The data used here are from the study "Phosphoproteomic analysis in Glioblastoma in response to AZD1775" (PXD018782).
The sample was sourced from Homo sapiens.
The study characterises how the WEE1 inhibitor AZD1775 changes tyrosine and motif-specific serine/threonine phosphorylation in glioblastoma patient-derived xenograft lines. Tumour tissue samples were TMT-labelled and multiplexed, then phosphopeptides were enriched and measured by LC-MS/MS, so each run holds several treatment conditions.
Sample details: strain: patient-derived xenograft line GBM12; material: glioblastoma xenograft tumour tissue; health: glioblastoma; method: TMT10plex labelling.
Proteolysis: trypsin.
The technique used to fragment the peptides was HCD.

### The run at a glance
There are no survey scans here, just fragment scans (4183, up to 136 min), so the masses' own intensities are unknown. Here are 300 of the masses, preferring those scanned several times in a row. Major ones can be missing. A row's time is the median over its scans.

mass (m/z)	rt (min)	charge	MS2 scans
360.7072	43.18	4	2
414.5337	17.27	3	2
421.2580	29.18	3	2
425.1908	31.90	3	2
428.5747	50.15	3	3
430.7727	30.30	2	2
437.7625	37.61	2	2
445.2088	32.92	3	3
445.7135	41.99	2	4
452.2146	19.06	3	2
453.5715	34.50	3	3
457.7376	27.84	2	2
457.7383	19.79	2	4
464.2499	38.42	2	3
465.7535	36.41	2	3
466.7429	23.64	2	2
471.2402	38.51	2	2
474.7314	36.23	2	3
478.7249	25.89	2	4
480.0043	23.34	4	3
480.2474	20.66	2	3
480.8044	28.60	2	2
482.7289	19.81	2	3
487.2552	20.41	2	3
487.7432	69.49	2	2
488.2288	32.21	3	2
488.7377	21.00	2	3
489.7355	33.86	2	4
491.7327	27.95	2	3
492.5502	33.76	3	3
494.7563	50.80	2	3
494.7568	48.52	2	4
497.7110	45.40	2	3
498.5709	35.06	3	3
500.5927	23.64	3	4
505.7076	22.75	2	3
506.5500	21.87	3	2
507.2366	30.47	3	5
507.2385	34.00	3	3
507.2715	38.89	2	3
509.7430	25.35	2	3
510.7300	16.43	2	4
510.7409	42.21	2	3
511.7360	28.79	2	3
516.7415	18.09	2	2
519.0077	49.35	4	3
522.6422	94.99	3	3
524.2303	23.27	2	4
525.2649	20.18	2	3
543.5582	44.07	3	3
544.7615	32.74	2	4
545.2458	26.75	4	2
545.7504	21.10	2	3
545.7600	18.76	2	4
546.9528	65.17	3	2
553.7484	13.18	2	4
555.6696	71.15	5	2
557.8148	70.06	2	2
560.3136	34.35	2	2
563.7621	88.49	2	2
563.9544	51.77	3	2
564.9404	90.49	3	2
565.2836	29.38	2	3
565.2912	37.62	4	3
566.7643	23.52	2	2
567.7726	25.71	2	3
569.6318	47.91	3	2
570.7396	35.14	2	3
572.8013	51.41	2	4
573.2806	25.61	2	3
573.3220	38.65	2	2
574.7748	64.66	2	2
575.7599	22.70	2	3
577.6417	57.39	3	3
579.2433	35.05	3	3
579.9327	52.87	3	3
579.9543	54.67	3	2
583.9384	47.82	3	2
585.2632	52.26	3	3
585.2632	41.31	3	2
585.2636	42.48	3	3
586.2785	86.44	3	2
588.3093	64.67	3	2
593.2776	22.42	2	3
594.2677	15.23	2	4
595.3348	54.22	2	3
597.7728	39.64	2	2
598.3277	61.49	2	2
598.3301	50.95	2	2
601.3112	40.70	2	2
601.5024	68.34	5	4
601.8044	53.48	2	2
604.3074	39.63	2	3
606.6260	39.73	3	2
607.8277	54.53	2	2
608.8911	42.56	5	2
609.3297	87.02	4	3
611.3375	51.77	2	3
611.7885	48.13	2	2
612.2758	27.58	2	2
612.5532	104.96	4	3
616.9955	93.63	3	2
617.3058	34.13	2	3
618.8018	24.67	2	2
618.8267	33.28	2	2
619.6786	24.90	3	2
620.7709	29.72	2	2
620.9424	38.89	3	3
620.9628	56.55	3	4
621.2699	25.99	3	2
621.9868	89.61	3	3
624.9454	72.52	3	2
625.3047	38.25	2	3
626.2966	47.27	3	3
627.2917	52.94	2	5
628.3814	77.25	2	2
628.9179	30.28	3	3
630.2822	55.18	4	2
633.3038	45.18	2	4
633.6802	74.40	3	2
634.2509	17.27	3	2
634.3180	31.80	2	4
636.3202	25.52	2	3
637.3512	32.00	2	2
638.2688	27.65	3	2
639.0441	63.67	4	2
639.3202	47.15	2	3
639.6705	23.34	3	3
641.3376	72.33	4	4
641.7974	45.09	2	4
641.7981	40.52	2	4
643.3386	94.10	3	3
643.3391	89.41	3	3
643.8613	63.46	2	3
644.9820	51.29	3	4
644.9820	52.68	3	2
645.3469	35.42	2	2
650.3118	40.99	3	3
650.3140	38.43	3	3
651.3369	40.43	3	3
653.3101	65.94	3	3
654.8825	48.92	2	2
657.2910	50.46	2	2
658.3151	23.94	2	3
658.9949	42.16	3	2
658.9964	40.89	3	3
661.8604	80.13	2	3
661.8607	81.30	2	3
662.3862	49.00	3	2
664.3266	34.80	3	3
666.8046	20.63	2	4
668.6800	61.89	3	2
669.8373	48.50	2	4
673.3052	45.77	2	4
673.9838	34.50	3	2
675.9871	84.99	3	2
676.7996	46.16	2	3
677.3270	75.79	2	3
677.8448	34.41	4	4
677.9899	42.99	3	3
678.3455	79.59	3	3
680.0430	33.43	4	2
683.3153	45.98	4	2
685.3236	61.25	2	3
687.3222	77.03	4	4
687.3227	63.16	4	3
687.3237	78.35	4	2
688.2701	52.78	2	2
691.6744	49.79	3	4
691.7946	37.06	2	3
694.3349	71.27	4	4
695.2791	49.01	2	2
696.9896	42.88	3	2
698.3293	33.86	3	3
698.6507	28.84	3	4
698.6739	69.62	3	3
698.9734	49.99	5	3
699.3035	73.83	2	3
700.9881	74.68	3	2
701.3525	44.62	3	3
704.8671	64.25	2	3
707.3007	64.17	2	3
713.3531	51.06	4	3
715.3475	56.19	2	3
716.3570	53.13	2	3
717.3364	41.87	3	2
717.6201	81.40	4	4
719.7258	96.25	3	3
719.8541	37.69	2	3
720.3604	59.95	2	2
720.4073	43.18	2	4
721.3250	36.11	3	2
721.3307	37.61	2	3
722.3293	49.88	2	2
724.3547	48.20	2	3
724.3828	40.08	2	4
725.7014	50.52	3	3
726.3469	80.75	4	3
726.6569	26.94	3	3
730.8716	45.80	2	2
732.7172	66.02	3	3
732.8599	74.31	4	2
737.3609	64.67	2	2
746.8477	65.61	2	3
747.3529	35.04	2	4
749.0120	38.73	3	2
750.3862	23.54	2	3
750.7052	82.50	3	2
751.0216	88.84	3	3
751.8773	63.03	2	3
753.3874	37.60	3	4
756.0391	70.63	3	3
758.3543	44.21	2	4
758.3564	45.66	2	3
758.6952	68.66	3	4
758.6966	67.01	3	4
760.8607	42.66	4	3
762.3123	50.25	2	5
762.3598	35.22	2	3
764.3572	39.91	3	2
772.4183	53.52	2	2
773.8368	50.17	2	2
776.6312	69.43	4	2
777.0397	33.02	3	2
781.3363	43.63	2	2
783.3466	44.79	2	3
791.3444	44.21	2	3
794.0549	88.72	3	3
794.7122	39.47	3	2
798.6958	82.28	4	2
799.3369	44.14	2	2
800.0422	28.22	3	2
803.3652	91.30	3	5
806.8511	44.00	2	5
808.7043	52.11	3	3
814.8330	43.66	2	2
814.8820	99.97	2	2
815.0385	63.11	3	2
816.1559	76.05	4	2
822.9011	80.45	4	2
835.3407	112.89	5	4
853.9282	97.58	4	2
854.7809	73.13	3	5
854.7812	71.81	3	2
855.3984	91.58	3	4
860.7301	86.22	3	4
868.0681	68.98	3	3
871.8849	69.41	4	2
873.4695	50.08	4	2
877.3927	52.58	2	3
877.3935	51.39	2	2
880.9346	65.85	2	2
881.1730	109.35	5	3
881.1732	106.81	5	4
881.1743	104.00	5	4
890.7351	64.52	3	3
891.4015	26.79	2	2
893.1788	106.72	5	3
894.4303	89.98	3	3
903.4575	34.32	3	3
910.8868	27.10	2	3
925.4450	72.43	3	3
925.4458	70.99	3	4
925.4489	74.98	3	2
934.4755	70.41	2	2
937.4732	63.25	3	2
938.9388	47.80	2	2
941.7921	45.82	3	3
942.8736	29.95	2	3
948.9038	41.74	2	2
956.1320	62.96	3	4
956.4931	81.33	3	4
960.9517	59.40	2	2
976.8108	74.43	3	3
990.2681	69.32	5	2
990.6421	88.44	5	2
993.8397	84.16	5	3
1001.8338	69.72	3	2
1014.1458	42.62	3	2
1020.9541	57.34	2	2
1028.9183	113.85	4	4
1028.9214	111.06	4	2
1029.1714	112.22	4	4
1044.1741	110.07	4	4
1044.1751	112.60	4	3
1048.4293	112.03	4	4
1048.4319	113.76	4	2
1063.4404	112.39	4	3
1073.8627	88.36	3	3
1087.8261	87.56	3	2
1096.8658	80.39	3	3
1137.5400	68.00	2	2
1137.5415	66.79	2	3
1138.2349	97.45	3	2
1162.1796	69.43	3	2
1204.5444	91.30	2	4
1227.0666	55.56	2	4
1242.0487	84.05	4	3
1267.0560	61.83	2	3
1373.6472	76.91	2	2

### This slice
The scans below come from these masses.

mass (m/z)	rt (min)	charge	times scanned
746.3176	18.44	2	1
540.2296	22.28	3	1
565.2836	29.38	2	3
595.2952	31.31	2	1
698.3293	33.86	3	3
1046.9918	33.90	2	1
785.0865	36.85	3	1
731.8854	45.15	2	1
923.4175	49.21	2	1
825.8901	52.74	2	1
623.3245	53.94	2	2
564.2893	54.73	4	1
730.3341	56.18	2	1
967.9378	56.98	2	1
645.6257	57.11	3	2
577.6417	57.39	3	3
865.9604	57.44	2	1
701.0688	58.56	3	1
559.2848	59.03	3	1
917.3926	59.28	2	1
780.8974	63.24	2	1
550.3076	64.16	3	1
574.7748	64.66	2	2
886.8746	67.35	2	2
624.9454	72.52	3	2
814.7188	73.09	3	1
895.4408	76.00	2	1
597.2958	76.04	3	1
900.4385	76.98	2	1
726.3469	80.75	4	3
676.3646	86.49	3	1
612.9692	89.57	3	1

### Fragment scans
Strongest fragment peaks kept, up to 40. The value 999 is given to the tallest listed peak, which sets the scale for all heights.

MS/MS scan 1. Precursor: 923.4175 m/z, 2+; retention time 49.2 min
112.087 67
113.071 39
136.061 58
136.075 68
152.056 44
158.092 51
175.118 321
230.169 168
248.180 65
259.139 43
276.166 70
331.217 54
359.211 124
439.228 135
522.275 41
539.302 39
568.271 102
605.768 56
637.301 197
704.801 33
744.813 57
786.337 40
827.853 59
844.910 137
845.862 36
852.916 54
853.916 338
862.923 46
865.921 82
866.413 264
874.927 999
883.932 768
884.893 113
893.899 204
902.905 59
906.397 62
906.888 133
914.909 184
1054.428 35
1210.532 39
Interpreted peaks:
mz,ion
112.087,imm R-17
136.075,imm Y
158.092,y1-17
175.118,y1
230.169,cleaved tag
259.139,y2-17
276.166,y2
331.217,a1
359.211,b1
439.228,y3
522.275,b2
568.271,y4
637.301,b3
827.853,b10-17^2
914.909,parent-17^2
Best candidate: [TMT6plex]-EYDRLY[Phospho]EEYTR (0.99)

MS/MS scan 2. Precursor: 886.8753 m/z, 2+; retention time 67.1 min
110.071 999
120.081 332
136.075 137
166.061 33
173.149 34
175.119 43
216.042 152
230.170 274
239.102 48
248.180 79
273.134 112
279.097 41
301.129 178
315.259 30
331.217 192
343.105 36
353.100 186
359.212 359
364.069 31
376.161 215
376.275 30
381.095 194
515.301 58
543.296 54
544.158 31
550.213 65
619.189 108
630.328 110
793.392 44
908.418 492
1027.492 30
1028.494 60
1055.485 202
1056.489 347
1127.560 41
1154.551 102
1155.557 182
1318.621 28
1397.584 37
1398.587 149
Interpreted peaks:
mz,ion
110.071,imm H
120.081,imm F
136.075,imm Y
216.042,imm Y(ph)
230.170,cleaved tag
239.102,y2
273.134,int. HY-28
279.097,int. YD
301.129,int. HY
331.217,a1
343.105,int. VY[Phospho]
353.100,int. Y[Phospho]H-28
359.212,b1
376.161,y3
381.095,int. Y[Phospho]H
515.301,a3
543.296,b3
544.158,int. Y[Phospho]HY
550.213,int. PSSYD
619.189,y4
630.328,b4
793.392,b5
908.418,b6
1027.492,a7
1055.485,b7
1154.551,b8
1397.584,b9
Best candidate: [TMT6plex]-EPSSYDFVY[Phospho]HYG (0.99)

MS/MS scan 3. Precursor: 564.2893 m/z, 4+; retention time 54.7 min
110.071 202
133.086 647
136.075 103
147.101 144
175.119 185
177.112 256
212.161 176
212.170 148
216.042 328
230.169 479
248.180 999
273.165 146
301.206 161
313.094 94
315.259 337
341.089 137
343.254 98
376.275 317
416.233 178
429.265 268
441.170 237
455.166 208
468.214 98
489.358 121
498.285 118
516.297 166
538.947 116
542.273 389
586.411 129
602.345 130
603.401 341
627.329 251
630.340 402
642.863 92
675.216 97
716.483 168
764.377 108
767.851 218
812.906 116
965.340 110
Interpreted peaks:
mz,ion
110.071,imm H
136.075,imm Y
216.042,imm Y(ph)
230.169,cleaved tag
301.206,b1
376.275,y1
429.265,b2
489.358,y2
498.285,b3-18
516.297,b3
542.273,y11^3
602.345,a4
603.401,y3
630.340,b4
642.863,y9^2
675.216,int. PY[Phospho]YNG
716.483,y4
764.377,y10^2
812.906,y11^2
Best candidate: [TMT6plex]-AQSNPY[Phospho]YNGPHLNLK[TMT6plex] (0.90); or [TMT6plex]-AQSNPYY[Phospho]NGPHLNLK[TMT6plex] (0.10)
Same sequence; the site is what is uncertain.

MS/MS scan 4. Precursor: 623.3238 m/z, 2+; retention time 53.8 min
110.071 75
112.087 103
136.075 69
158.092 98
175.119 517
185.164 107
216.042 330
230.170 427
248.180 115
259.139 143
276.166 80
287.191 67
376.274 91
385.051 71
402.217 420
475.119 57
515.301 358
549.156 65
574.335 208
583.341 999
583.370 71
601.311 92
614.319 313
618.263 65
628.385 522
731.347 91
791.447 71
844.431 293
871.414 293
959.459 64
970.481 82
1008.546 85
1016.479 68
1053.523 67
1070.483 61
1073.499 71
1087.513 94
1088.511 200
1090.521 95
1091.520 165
Interpreted peaks:
mz,ion
112.087,imm R-17
136.075,imm Y
158.092,y1-17
175.119,y1
216.042,imm Y(ph)
230.170,cleaved tag
259.139,y2-17
276.166,y2
287.191,b1
402.217,b2
515.301,b3
574.335,parent-98^2
614.319,parent-18^2
618.263,y4
628.385,b4
731.347,y5
844.431,y6
871.414,b5
959.459,y7
970.481,b6
1053.523,b7-18
Best candidate: [TMT6plex]-GDIIY[Phospho]VTR (0.99)

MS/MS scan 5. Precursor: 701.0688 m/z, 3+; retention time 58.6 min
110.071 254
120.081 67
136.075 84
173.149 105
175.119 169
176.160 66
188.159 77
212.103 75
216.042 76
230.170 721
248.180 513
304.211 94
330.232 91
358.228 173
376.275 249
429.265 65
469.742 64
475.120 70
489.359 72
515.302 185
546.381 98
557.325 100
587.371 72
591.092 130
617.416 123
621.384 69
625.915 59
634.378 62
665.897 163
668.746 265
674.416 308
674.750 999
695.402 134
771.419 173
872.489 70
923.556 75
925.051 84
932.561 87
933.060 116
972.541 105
Interpreted peaks:
mz,ion
136.075,imm Y
216.042,imm Y(ph)
230.170,cleaved tag
330.232,a1
358.228,b1
376.275,y1
429.265,b2
489.359,y2
546.381,y3
557.325,b3
617.416,y4
621.384,b7^2
665.897,y7^2
695.402,parent-17^3
771.419,b5
872.489,y11^2
Best candidate: [TMT6plex]-QAQVDK[TMT6plex]LY[Phospho]AGLK[TMT6plex] (0.99)

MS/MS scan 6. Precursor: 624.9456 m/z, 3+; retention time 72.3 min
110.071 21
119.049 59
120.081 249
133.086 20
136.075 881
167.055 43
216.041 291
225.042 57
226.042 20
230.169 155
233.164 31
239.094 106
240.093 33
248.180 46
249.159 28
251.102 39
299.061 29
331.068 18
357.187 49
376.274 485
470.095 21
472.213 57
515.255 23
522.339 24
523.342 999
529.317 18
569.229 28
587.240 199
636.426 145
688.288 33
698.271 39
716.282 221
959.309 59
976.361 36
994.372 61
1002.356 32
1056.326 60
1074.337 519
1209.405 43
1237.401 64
Interpreted peaks:
mz,ion
120.081,imm F
136.075,imm Y
216.041,imm Y(ph)
230.169,cleaved tag
357.187,b3
376.274,y1
472.213,b4
523.342,y2
569.229,b5-18
587.240,b5
636.426,y3
688.288,a6
698.271,b6-18
716.282,b6
959.309,b7
1056.326,b8-18
1074.337,b8
1209.405,a9
1237.401,b9
Best candidate: [Acetyl]-GTRDDEY[Phospho]DYLFK[TMT6plex] (0.95)

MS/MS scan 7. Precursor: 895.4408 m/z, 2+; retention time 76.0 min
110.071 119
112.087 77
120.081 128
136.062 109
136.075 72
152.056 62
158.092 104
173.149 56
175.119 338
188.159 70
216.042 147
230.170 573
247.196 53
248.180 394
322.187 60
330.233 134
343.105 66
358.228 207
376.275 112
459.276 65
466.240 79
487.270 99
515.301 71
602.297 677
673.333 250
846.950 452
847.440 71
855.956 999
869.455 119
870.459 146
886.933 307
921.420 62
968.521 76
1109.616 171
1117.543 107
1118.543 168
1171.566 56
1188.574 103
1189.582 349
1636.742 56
Interpreted peaks:
mz,ion
112.087,imm R-17
120.081,imm F
136.075,imm Y
158.092,y1-17
175.119,y1
216.042,imm Y(ph)
230.170,cleaved tag
322.187,y2
330.233,a1
343.105,int. VY[Phospho]
358.228,b1
459.276,a2
466.240,y4
487.270,b2
602.297,b3
673.333,b4
869.455,b6
921.420,y7
968.521,b7
1117.543,y9
1188.574,y10
Best candidate: [TMT6plex]-QEDAPVVY[Phospho]LGSFR (0.99)

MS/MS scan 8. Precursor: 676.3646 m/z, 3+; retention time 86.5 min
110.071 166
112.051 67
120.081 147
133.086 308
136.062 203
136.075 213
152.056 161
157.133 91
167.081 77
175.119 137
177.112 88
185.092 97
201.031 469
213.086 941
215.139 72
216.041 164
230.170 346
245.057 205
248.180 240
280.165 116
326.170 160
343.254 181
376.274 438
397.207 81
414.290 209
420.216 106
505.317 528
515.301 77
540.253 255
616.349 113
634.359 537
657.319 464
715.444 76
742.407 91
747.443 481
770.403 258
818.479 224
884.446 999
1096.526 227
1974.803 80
Interpreted peaks:
mz,ion
136.075,imm Y
185.092,int. PD-28
213.086,int. PD
216.041,imm Y(ph)
230.170,cleaved tag
326.170,int. PDL
343.254,b1
376.274,y1
397.207,int. PDLA
414.290,b2
505.317,y2
616.349,y3-18
634.359,y3
657.319,b3
742.407,a4
747.443,y4
770.403,b4
818.479,y5
884.446,b5
1096.526,b7
Best candidate: [TMT6plex]-LAY[Phospho]INPDLALEEK[TMT6plex] (0.99)

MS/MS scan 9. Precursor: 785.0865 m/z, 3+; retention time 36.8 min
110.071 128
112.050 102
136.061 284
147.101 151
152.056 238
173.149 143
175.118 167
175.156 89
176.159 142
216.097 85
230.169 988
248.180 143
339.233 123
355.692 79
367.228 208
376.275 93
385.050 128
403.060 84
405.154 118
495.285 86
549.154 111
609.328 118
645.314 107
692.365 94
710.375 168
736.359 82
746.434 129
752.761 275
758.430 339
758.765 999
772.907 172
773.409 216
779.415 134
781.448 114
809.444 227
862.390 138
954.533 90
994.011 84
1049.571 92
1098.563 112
Interpreted peaks:
mz,ion
110.071,imm H
230.169,cleaved tag
339.233,a1
355.692,b5^2
367.228,b1
376.275,y1
495.285,b3
609.328,b4
692.365,b5-18
710.375,b5
746.434,b10^2
772.907,y8^2
773.409,y8^2 isotope
779.415,parent-17^3
781.448,a6
809.444,b6
862.390,y4
994.011,y13^2
Best candidate: [TMT6plex]-HGANTVPIK[TMT6plex]DY[Phospho]ENK[TMT6plex] (0.99)

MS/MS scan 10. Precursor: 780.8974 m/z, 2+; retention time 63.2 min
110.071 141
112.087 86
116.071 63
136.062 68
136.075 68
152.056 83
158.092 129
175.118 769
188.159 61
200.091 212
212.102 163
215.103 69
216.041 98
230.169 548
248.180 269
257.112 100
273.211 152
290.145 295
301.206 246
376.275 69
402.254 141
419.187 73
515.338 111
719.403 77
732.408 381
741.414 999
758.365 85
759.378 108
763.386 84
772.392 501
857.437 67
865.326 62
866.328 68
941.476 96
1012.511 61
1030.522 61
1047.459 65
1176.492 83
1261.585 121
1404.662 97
Interpreted peaks:
mz,ion
112.087,imm R-17
136.075,imm Y
158.092,y1-17
175.118,y1
216.041,imm Y(ph)
230.169,cleaved tag
273.211,a1
290.145,y2
301.206,b1
402.254,b2
419.187,y3
515.338,b3
758.365,b4
857.437,b5
Best candidate: [TMT6plex]-ATLY[Phospho]VTAIEDR (0.99)

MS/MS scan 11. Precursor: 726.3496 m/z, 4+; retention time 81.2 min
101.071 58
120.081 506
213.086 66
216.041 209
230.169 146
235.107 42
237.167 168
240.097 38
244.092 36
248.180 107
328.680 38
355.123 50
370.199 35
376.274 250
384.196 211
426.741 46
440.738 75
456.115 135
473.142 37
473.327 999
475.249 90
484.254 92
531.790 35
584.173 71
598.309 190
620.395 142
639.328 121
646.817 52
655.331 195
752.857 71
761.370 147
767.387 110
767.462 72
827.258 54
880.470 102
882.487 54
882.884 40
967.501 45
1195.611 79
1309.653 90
Interpreted peaks: no assignments
Best candidate: not identified

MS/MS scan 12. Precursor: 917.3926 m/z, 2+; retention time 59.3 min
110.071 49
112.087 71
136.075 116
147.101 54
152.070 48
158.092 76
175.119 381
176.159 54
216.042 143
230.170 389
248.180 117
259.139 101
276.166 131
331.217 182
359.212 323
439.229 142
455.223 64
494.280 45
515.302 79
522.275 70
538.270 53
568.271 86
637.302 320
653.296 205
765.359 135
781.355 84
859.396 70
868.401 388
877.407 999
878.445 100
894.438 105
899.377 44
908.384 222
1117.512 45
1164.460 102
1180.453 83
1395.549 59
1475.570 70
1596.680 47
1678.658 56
Interpreted peaks:
mz,ion
112.087,imm R-17
136.075,imm Y
158.092,y1-17
175.119,y1
216.042,imm Y(ph)
230.170,cleaved tag
331.217,a1
359.212,b1
637.302,b3
868.401,parent-98^2
908.384,parent-18^2
1180.453,y8-17
1475.570,y10
Best candidate: [TMT6plex]-EDYTRY[Phospho]NQLS[Phospho]R (0.80); or [TMT6plex]-EYDTRY[Phospho]NQLS[Phospho]R (0.05)
The peaks leave doubt about the order of one residue pair.

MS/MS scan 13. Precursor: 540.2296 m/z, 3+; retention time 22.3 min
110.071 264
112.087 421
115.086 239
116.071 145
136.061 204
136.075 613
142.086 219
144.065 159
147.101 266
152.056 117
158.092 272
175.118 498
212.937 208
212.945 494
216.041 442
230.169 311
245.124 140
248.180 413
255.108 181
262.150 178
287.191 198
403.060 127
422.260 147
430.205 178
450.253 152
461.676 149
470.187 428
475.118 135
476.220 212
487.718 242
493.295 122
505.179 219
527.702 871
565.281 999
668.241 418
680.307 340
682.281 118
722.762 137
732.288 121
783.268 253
Interpreted peaks:
mz,ion
112.087,imm R-17
136.075,imm Y
158.092,y1-17
175.118,y1
216.041,imm Y(ph)
230.169,cleaved tag
245.124,y2-17
262.150,y2
287.191,b1
422.260,a2
450.253,b2
461.676,y6-17^2
470.187,y6^2
476.220,b6^2
505.179,y3
527.702,y7^2
565.281,b3
668.241,y4
680.307,b4
783.268,y5
Best candidate: [TMT6plex]-GYDDRDYY[Phospho]SR (0.90); or [TMT6plex]-GYDDRDY[Phospho]YSR (0.05)
Same sequence; the site is what is uncertain.

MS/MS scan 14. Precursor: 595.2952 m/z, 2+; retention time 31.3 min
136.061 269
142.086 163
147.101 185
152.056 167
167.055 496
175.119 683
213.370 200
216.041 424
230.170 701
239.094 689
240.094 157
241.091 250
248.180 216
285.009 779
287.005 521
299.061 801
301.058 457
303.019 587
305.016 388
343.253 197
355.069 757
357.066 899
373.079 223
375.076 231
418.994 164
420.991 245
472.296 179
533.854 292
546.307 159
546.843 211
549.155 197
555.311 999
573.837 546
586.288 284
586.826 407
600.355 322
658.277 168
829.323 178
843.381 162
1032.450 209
Interpreted peaks:
mz,ion
175.119,y1
216.041,imm Y(ph)
230.170,cleaved tag
343.253,b1
472.296,b2
546.307,parent-98^2
586.288,parent-18^2
600.355,b3
829.323,y6-18
843.381,b4
Best candidate: [TMT6plex]-IEQY[Phospho]ATR (0.90)

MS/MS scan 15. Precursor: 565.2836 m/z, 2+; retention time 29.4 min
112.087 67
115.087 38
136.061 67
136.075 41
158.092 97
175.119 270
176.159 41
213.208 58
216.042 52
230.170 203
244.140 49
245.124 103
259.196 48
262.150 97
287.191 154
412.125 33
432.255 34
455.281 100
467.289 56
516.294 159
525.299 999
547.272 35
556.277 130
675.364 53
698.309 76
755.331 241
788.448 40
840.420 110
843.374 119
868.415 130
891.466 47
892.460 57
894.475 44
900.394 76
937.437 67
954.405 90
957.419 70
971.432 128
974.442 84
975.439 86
Interpreted peaks:
mz,ion
112.087,imm R-17
136.075,imm Y
158.092,y1-17
175.119,y1
216.042,imm Y(ph)
230.170,cleaved tag
244.140,y2-18
245.124,y2-17
259.196,a1
262.150,y2
287.191,b1
412.125,int. PAY[Phospho]
432.255,y4
455.281,b3
516.294,parent-98^2
556.277,parent-18^2
698.309,b4
755.331,b5
840.420,a6
843.374,y7
868.415,b6
937.437,b7-18
Best candidate: [TMT6plex]-GPAY[Phospho]GLSR (0.99)

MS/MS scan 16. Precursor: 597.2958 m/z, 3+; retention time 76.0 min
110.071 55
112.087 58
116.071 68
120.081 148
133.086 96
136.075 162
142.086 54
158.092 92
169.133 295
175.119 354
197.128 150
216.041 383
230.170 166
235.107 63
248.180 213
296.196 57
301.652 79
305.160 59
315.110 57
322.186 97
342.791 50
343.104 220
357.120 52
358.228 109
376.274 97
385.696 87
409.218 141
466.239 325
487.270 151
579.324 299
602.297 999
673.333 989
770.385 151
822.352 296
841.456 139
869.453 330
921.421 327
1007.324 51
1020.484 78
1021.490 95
The same neutral mass as scan 7, at another charge and at about the same time. The peaks in common include that scan's b2, b3, b4, b6, y1, y2, y4 and y7.
Interpreted peaks:
mz,ion
112.087,imm R-17
120.081,imm F
136.075,imm Y
158.092,y1-17
169.133,int. PV-28
175.119,y1
197.128,int. PV
216.041,imm Y(ph)
230.170,cleaved tag
235.107,int. SF
296.196,int. PVV
305.160,y2-17
315.110,int. VY[Phospho]-28
322.186,y2
343.104,int. VY[Phospho]
357.120,int. Y[Phospho]L
358.228,b1
409.218,y3
466.239,y4
487.270,b2
579.324,y5
602.297,b3
673.333,b4
770.385,b5
822.352,y6
841.456,a6
869.453,b6
921.421,y7
1020.484,y8
1021.490,y8 isotope
Best candidate: [TMT6plex]-QEDAPVVY[Phospho]LGSFR (0.99)

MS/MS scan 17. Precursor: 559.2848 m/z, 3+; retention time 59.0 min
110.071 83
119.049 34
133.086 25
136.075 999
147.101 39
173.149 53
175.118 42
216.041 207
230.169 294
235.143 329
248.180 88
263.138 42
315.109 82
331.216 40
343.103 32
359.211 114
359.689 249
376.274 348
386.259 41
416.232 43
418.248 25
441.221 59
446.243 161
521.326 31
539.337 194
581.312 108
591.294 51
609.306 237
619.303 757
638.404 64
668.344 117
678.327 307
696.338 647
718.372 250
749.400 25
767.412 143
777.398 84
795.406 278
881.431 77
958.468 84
Interpreted peaks:
mz,ion
136.075,imm Y
216.041,imm Y(ph)
230.169,cleaved tag
235.143,int. VY-28
263.138,int. VY
315.109,int. VY[Phospho]-28
331.216,a1
343.103,int. VY[Phospho]
359.211,b1
359.689,y3^2
376.274,y1
418.248,a2
441.221,y4^2
446.243,b2
581.312,a3
591.294,b3-18
609.306,b3
619.303,y2
668.344,a4
678.327,b4-18
696.338,b4
718.372,y3
767.412,a5
777.398,b5-18
795.406,b5
881.431,y4
958.468,b6
Best candidate: [TMT6plex]-ESYSVYVY[Phospho]K[TMT6plex] (0.98)

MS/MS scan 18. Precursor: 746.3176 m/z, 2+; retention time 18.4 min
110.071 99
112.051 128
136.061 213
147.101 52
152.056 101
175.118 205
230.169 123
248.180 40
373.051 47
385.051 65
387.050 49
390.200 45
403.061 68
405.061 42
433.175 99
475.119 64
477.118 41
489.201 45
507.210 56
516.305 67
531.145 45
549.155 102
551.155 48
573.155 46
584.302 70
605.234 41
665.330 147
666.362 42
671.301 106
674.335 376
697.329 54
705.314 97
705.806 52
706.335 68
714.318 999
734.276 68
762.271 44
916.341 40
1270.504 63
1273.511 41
Interpreted peaks:
mz,ion
110.071,imm H
175.118,y1
230.169,cleaved tag
390.200,b1
605.234,a2
697.329,parent-98^2
714.318,parent-64^2
734.276,a3
762.271,b3
916.341,b5-64
Best candidate: [TMT6plex]-C[Carbamidomethyl]Y[Phospho]EM[Oxidation]ASHLR (0.90)

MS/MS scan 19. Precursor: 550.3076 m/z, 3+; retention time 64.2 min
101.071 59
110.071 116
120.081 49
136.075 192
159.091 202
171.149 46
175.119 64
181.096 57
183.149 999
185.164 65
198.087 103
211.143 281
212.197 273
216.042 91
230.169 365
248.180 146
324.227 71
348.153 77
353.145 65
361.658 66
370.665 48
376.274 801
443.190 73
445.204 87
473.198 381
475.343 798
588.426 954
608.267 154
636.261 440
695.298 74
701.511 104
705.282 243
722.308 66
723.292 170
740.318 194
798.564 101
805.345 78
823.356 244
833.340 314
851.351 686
Interpreted peaks:
mz,ion
101.071,imm Q
136.075,imm Y
183.149,int. PI-28
211.143,int. PI
216.042,imm Y(ph)
230.169,cleaved tag
324.227,int. PIL
376.274,y1
445.204,a1
473.198,b1
475.343,y2
588.426,y3
608.267,a2
636.261,b2
695.298,a3
701.511,y4
705.282,b3-18
723.292,b3
798.564,y5
823.356,a4
833.340,b4-18
851.351,b4
Best candidate: [TMT6plex]-Y[Phospho]YSQPILVK[TMT6plex] (0.95)

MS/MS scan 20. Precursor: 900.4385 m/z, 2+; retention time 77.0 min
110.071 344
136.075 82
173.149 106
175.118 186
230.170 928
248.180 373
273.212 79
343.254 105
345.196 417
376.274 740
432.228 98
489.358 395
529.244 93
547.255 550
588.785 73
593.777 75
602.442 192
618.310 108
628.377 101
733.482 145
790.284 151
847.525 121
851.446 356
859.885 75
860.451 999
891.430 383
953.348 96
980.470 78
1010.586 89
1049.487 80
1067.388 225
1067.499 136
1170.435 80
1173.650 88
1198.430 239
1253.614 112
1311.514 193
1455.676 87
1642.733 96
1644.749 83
Interpreted peaks:
mz,ion
136.075,imm Y
230.170,cleaved tag
345.196,b1
376.274,y1
432.228,b2
489.358,y2
529.244,b3-18
547.255,b3
602.442,y3
733.482,y4
790.284,b4
847.525,y5
851.446,parent-98^2
891.430,parent-18^2
953.348,b5
1010.586,y6
1067.388,b6
1170.435,a7
1198.430,b7
1253.614,y7
1311.514,b8
1455.676,y9
Best candidate: [TMT6plex]-DSDY[Phospho]YNMLLK[TMT6plex] (0.99)

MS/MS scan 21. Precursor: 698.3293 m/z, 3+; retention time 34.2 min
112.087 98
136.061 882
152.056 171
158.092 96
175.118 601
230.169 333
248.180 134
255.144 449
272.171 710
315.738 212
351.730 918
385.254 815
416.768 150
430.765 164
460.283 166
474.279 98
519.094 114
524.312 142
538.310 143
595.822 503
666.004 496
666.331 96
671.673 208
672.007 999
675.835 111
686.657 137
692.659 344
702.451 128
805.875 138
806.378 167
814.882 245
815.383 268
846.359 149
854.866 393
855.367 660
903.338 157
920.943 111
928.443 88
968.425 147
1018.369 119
Interpreted peaks:
mz,ion
112.087,imm R-17
158.092,y1-17
175.118,y1
230.169,cleaved tag
255.144,y2-17
272.171,y2
351.730,b2^2
385.254,y3
430.765,b4^2
474.279,b5^2
519.094,int. DC[Carbamidomethyl]Y[Phospho]
538.310,b6^2
595.822,b7^2
675.835,b8^2
692.659,parent-17^3
702.451,b2
846.359,b10-17^2
854.866,b10^2
855.367,b10^2 isotope
903.338,y6
1018.369,y7
Best candidate: [TMT6plex]-K[TMT6plex]DASSQDC[Carbamidomethyl]Y[Phospho]DIPR (0.99)

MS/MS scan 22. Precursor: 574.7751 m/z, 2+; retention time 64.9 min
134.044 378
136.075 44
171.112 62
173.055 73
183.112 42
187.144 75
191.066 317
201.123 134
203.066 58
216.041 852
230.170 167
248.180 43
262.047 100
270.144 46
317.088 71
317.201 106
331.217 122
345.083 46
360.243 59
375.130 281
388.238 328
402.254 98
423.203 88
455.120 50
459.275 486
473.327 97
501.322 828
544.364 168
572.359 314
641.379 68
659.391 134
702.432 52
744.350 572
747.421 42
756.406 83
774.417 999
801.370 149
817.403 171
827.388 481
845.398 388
Interpreted peaks:
mz,ion
136.075,imm Y
216.041,imm Y(ph)
230.170,cleaved tag
262.047,y1
331.217,b1
375.130,y2
402.254,b2
459.275,b3
544.364,a4
572.359,b4
641.379,b5-18
659.391,b5
756.406,b6-18
774.417,b6
Best candidate: [TMT6plex]-TAGLSDLY[Phospho] (0.99)

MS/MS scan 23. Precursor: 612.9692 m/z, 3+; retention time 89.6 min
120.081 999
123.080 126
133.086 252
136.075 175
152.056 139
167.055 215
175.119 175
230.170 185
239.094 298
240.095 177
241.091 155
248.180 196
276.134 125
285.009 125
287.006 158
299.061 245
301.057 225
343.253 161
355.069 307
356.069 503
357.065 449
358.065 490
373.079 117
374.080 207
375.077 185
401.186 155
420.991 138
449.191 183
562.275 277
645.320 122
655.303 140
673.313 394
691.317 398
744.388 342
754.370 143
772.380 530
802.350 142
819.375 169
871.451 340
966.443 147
Interpreted peaks:
mz,ion
120.081,imm F
136.075,imm Y
175.119,y1
230.170,cleaved tag
276.134,int. FQ
343.253,b1
401.186,y6-18^2
449.191,y3
562.275,y4
645.320,a3
655.303,b3-18
673.313,b3
691.317,y5
744.388,a4
754.370,b4-18
772.380,b4
802.350,y6-17
819.375,y6
871.451,b5
966.443,y7
Best candidate: [TMT6plex]-LY[Phospho]SVVFQEIC[Carbamidomethyl]NR (0.99)

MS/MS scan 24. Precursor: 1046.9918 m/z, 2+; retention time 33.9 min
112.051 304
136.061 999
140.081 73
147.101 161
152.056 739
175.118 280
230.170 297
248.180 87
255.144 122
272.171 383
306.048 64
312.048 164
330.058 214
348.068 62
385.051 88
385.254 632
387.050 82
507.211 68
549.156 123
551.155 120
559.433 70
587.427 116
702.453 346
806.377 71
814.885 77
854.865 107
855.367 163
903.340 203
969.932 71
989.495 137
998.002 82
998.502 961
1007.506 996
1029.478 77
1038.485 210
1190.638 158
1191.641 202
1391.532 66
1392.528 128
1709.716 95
Same neutral mass as scan 21, at another charge and at about the same time. The peaks in common include scan 21's b2, b10^2, y1, y2, y3 and y6.
Interpreted peaks:
mz,ion
175.118,y1
230.170,cleaved tag
255.144,y2-17
272.171,y2
385.254,y3
559.433,a1
587.427,b1
702.453,b2
854.865,b10^2
855.367,b10^2 isotope
903.340,y6
998.002,parent-98^2
1038.485,parent-17^2
1190.638,b7
1191.641,b7 isotope
1391.532,y11
Best candidate: [TMT6plex]-K[TMT6plex]DASSQDC[Carbamidomethyl]Y[Phospho]DIPR (0.99)

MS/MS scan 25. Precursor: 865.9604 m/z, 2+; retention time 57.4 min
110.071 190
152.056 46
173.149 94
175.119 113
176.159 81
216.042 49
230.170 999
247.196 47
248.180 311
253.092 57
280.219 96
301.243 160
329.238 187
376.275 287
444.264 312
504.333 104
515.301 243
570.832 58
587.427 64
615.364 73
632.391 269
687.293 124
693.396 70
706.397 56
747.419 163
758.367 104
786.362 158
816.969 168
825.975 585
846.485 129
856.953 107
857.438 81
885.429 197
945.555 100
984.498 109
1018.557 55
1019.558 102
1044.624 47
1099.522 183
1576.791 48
Interpreted peaks:
mz,ion
216.042,imm Y(ph)
230.170,cleaved tag
301.243,a1
329.238,b1
376.275,y1
444.264,b2
504.333,y2
615.364,y3-17
632.391,y3
687.293,b3
747.419,y4
758.367,a4
786.362,b4
816.969,parent-98^2
846.485,y5
856.953,parent-18^2
857.438,parent-17^2
885.429,b5
945.555,y6
984.498,b6
1044.624,y7
1099.522,b7
Best candidate: [TMT6plex]-VDY[Phospho]VVVDQQK[TMT6plex] (0.99)

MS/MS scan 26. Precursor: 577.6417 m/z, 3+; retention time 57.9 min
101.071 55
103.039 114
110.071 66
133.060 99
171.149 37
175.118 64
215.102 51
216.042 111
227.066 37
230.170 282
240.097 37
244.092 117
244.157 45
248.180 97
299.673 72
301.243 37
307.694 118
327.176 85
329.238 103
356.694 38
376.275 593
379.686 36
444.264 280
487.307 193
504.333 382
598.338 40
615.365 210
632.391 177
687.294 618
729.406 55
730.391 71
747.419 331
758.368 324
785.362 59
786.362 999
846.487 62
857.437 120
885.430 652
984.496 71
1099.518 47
The same neutral mass as scan 25, in a different charge state and at about the same time. Recurring here: scan 25's b5, b6, b7, y1, y2, y3, y4 and y5.
Interpreted peaks:
mz,ion
101.071,imm Q
215.102,int. VD
216.042,imm Y(ph)
230.170,cleaved tag
244.092,int. DQ
244.157,y2-17^2
301.243,a1
329.238,b1
376.275,y1
444.264,b2
487.307,y2-17
504.333,y2
615.365,y3-17
632.391,y3
687.294,b3
729.406,y4-18
730.391,y4-17
747.419,y4
758.368,a4
786.362,b4
846.487,y5
857.437,a5
885.430,b5
984.496,b6
1099.518,b7
Best candidate: [TMT6plex]-VDY[Phospho]VVVDQQK[TMT6plex] (0.99)

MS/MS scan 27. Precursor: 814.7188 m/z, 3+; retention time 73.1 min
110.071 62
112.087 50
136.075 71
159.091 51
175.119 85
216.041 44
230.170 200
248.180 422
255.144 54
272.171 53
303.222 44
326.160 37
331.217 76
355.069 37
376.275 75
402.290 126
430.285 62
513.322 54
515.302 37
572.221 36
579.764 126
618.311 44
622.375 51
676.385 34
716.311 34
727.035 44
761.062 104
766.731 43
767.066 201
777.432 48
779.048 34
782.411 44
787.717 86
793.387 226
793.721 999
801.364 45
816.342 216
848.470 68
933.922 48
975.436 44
Interpreted peaks:
mz,ion
112.087,imm R-17
136.075,imm Y
159.091,imm W
175.119,y1
216.041,imm Y(ph)
230.170,cleaved tag
255.144,y2-17
272.171,y2
303.222,a1
331.217,b1
402.290,a2
430.285,b2
513.322,b3-64
572.221,y4
579.764,y8^2
676.385,b4-64
716.311,y11^2
777.432,b5-64
793.387,parent-64^3
801.364,y13^2
816.342,y6
848.470,b6-64
Best candidate: [TMT6plex]-TVM[Oxidation]YTAVGSEWRPFGY[Phospho]PR (0.99)

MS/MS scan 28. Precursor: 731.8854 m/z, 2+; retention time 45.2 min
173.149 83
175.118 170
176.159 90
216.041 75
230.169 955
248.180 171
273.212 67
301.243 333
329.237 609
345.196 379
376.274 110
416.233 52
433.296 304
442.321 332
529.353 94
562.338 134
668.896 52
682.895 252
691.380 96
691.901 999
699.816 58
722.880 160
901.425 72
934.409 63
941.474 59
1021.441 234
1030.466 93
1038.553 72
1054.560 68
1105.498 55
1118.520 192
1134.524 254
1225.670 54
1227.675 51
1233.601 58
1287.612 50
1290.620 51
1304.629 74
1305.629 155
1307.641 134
Interpreted peaks:
mz,ion
216.041,imm Y(ph)
230.169,cleaved tag
301.243,a1
329.237,b1
376.274,y1
433.296,y2
442.321,b2
529.353,b3
562.338,y3
682.895,parent-98^2
691.380,y4
722.880,parent-18^2
901.425,b5
934.409,y5
1021.441,y6
1030.466,b6
1134.524,y7
Best candidate: [TMT6plex]-VISY[Phospho]EEGK[TMT6plex] (0.99)

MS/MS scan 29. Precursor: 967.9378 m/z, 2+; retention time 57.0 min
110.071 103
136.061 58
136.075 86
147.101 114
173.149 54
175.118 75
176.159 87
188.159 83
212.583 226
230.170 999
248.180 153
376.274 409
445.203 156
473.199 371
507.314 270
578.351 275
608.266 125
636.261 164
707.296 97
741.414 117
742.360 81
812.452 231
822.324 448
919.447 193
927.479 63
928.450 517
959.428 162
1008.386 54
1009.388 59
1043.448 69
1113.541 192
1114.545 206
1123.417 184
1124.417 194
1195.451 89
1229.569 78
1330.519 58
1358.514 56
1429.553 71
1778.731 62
Interpreted peaks:
mz,ion
136.075,imm Y
230.170,cleaved tag
376.274,y1
445.203,a1
473.199,b1
507.314,y2
578.351,y3
608.266,a2
636.261,b2
707.296,b3
741.414,y4
812.452,y5
822.324,b4
927.479,y6
959.428,parent-17^2
1008.386,b6
1009.388,b6 isotope
1113.541,y8
1114.545,y8 isotope
1123.417,b7
1124.417,b7 isotope
Best candidate: [TMT6plex]-Y[Phospho]YADGEDAYAMK[TMT6plex] (0.85); or [TMT6plex]-YY[Phospho]ADGEDAYAMK[TMT6plex] (0.15)
Same sequence; the site is what is uncertain.

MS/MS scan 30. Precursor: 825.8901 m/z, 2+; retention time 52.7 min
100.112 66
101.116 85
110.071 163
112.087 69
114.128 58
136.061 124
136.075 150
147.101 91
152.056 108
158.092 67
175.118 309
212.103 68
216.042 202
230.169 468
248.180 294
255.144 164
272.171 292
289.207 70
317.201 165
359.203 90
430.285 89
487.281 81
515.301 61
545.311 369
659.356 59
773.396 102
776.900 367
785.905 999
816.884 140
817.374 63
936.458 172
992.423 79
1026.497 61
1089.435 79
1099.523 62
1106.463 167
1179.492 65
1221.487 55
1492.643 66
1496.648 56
Interpreted peaks:
mz,ion
112.087,imm R-17
136.075,imm Y
158.092,y1-17
175.118,y1
216.042,imm Y(ph)
230.169,cleaved tag
255.144,y2-17
272.171,y2
289.207,a1
317.201,b1
359.203,y3
430.285,b2
545.311,b3
659.356,b4
773.396,b6
776.900,parent-98^2
816.884,parent-18^2
817.374,parent-17^2
936.458,b7
992.423,y8
1089.435,y9-17
1106.463,y9
1179.492,b8
1221.487,y10
Best candidate: [TMT6plex]-SLDNGGYY[Phospho]ISPR (0.95)

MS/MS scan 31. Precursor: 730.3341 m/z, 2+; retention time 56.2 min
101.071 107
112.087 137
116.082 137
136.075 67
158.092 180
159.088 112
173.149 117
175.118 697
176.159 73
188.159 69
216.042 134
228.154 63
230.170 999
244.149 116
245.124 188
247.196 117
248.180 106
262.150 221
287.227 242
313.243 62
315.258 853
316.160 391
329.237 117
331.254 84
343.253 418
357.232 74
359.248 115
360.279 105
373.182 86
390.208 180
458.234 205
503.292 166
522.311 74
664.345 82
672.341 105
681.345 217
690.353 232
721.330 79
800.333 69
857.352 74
Interpreted peaks:
mz,ion
101.071,imm Q
112.087,imm R-17
136.075,imm Y
158.092,y1-17
175.118,y1
216.042,imm Y(ph)
230.170,cleaved tag
245.124,y2-17
262.150,y2
315.258,a1
343.253,b1
373.182,y3-17
390.208,y3
503.292,y4
681.345,parent-98^2
721.330,parent-18^2
857.352,y6-17
Best candidate: [TMT6plex]-IY[Phospho]QY[Phospho]IQSR (0.99)

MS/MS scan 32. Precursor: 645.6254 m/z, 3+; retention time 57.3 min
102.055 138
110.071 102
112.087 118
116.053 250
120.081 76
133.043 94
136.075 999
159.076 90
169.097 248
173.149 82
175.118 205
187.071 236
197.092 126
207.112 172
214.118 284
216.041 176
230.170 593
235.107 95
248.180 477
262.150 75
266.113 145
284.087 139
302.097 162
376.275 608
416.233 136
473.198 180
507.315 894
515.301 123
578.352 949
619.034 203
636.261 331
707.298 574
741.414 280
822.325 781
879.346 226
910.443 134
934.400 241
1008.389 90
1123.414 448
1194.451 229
Same neutral mass as scan 29, at another charge and at about the same time. Shared peaks include scan 29's b3, b4, b6, b7, y1, y2, y3 and y4.
Interpreted peaks:
mz,ion
102.055,imm E
136.075,imm Y
159.076,int. AD-28
187.071,int. AD
207.112,int. YA-28
216.041,imm Y(ph)
230.170,cleaved tag
235.107,int. YA
284.087,int. DGE-18
302.097,int. DGE
376.275,y1
473.198,b1
507.315,y2
578.352,y3
636.261,b2
707.298,b3
741.414,y4
822.325,b4
879.346,b5
910.443,y6-17
1008.389,b6
1123.414,b7
1194.451,b8
Best candidate: [TMT6plex]-Y[Phospho]YADGEDAYAMK[TMT6plex] (0.98)

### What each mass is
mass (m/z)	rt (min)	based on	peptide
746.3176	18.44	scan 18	[TMT6plex]-C[Carbamidomethyl]Y[Phospho]EM[Oxidation]ASHLR
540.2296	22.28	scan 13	[TMT6plex]-GYDDRDYY[Phospho]SR (site uncertain)
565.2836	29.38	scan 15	[TMT6plex]-GPAY[Phospho]GLSR
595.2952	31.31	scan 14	[TMT6plex]-IEQY[Phospho]ATR
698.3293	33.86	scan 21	[TMT6plex]-K[TMT6plex]DASSQDC[Carbamidomethyl]Y[Phospho]DIPR
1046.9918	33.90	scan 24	[TMT6plex]-K[TMT6plex]DASSQDC[Carbamidomethyl]Y[Phospho]DIPR
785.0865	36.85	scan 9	[TMT6plex]-HGANTVPIK[TMT6plex]DY[Phospho]ENK[TMT6plex]
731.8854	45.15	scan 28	[TMT6plex]-VISY[Phospho]EEGK[TMT6plex]
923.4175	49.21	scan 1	[TMT6plex]-EYDRLY[Phospho]EEYTR
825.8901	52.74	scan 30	[TMT6plex]-SLDNGGYY[Phospho]ISPR
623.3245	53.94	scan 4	[TMT6plex]-GDIIY[Phospho]VTR
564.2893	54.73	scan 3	[TMT6plex]-AQSNPY[Phospho]YNGPHLNLK[TMT6plex] (site uncertain)
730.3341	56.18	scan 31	[TMT6plex]-IY[Phospho]QY[Phospho]IQSR
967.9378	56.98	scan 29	[TMT6plex]-Y[Phospho]YADGEDAYAMK[TMT6plex] (site uncertain)
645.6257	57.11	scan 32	[TMT6plex]-Y[Phospho]YADGEDAYAMK[TMT6plex]
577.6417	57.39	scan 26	[TMT6plex]-VDY[Phospho]VVVDQQK[TMT6plex]
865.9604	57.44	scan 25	[TMT6plex]-VDY[Phospho]VVVDQQK[TMT6plex]
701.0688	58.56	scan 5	[TMT6plex]-QAQVDK[TMT6plex]LY[Phospho]AGLK[TMT6plex]
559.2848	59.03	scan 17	[TMT6plex]-ESYSVYVY[Phospho]K[TMT6plex]
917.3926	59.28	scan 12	[TMT6plex]-EDYTRY[Phospho]NQLS[Phospho]R (uncertain)
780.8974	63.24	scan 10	[TMT6plex]-ATLY[Phospho]VTAIEDR
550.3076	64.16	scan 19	[TMT6plex]-Y[Phospho]YSQPILVK[TMT6plex]
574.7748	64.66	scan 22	[TMT6plex]-TAGLSDLY[Phospho]
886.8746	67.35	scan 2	[TMT6plex]-EPSSYDFVY[Phospho]HYG
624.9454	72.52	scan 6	[Acetyl]-GTRDDEY[Phospho]DYLFK[TMT6plex]
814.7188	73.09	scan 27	[TMT6plex]-TVM[Oxidation]YTAVGSEWRPFGY[Phospho]PR
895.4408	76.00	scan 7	[TMT6plex]-QEDAPVVY[Phospho]LGSFR
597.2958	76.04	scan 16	[TMT6plex]-QEDAPVVY[Phospho]LGSFR
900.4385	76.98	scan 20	[TMT6plex]-DSDY[Phospho]YNMLLK[TMT6plex]
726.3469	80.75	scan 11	unknown
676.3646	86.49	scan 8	[TMT6plex]-LAY[Phospho]INPDLALEEK[TMT6plex]
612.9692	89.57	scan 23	[TMT6plex]-LY[Phospho]SVVFQEIC[Carbamidomethyl]NR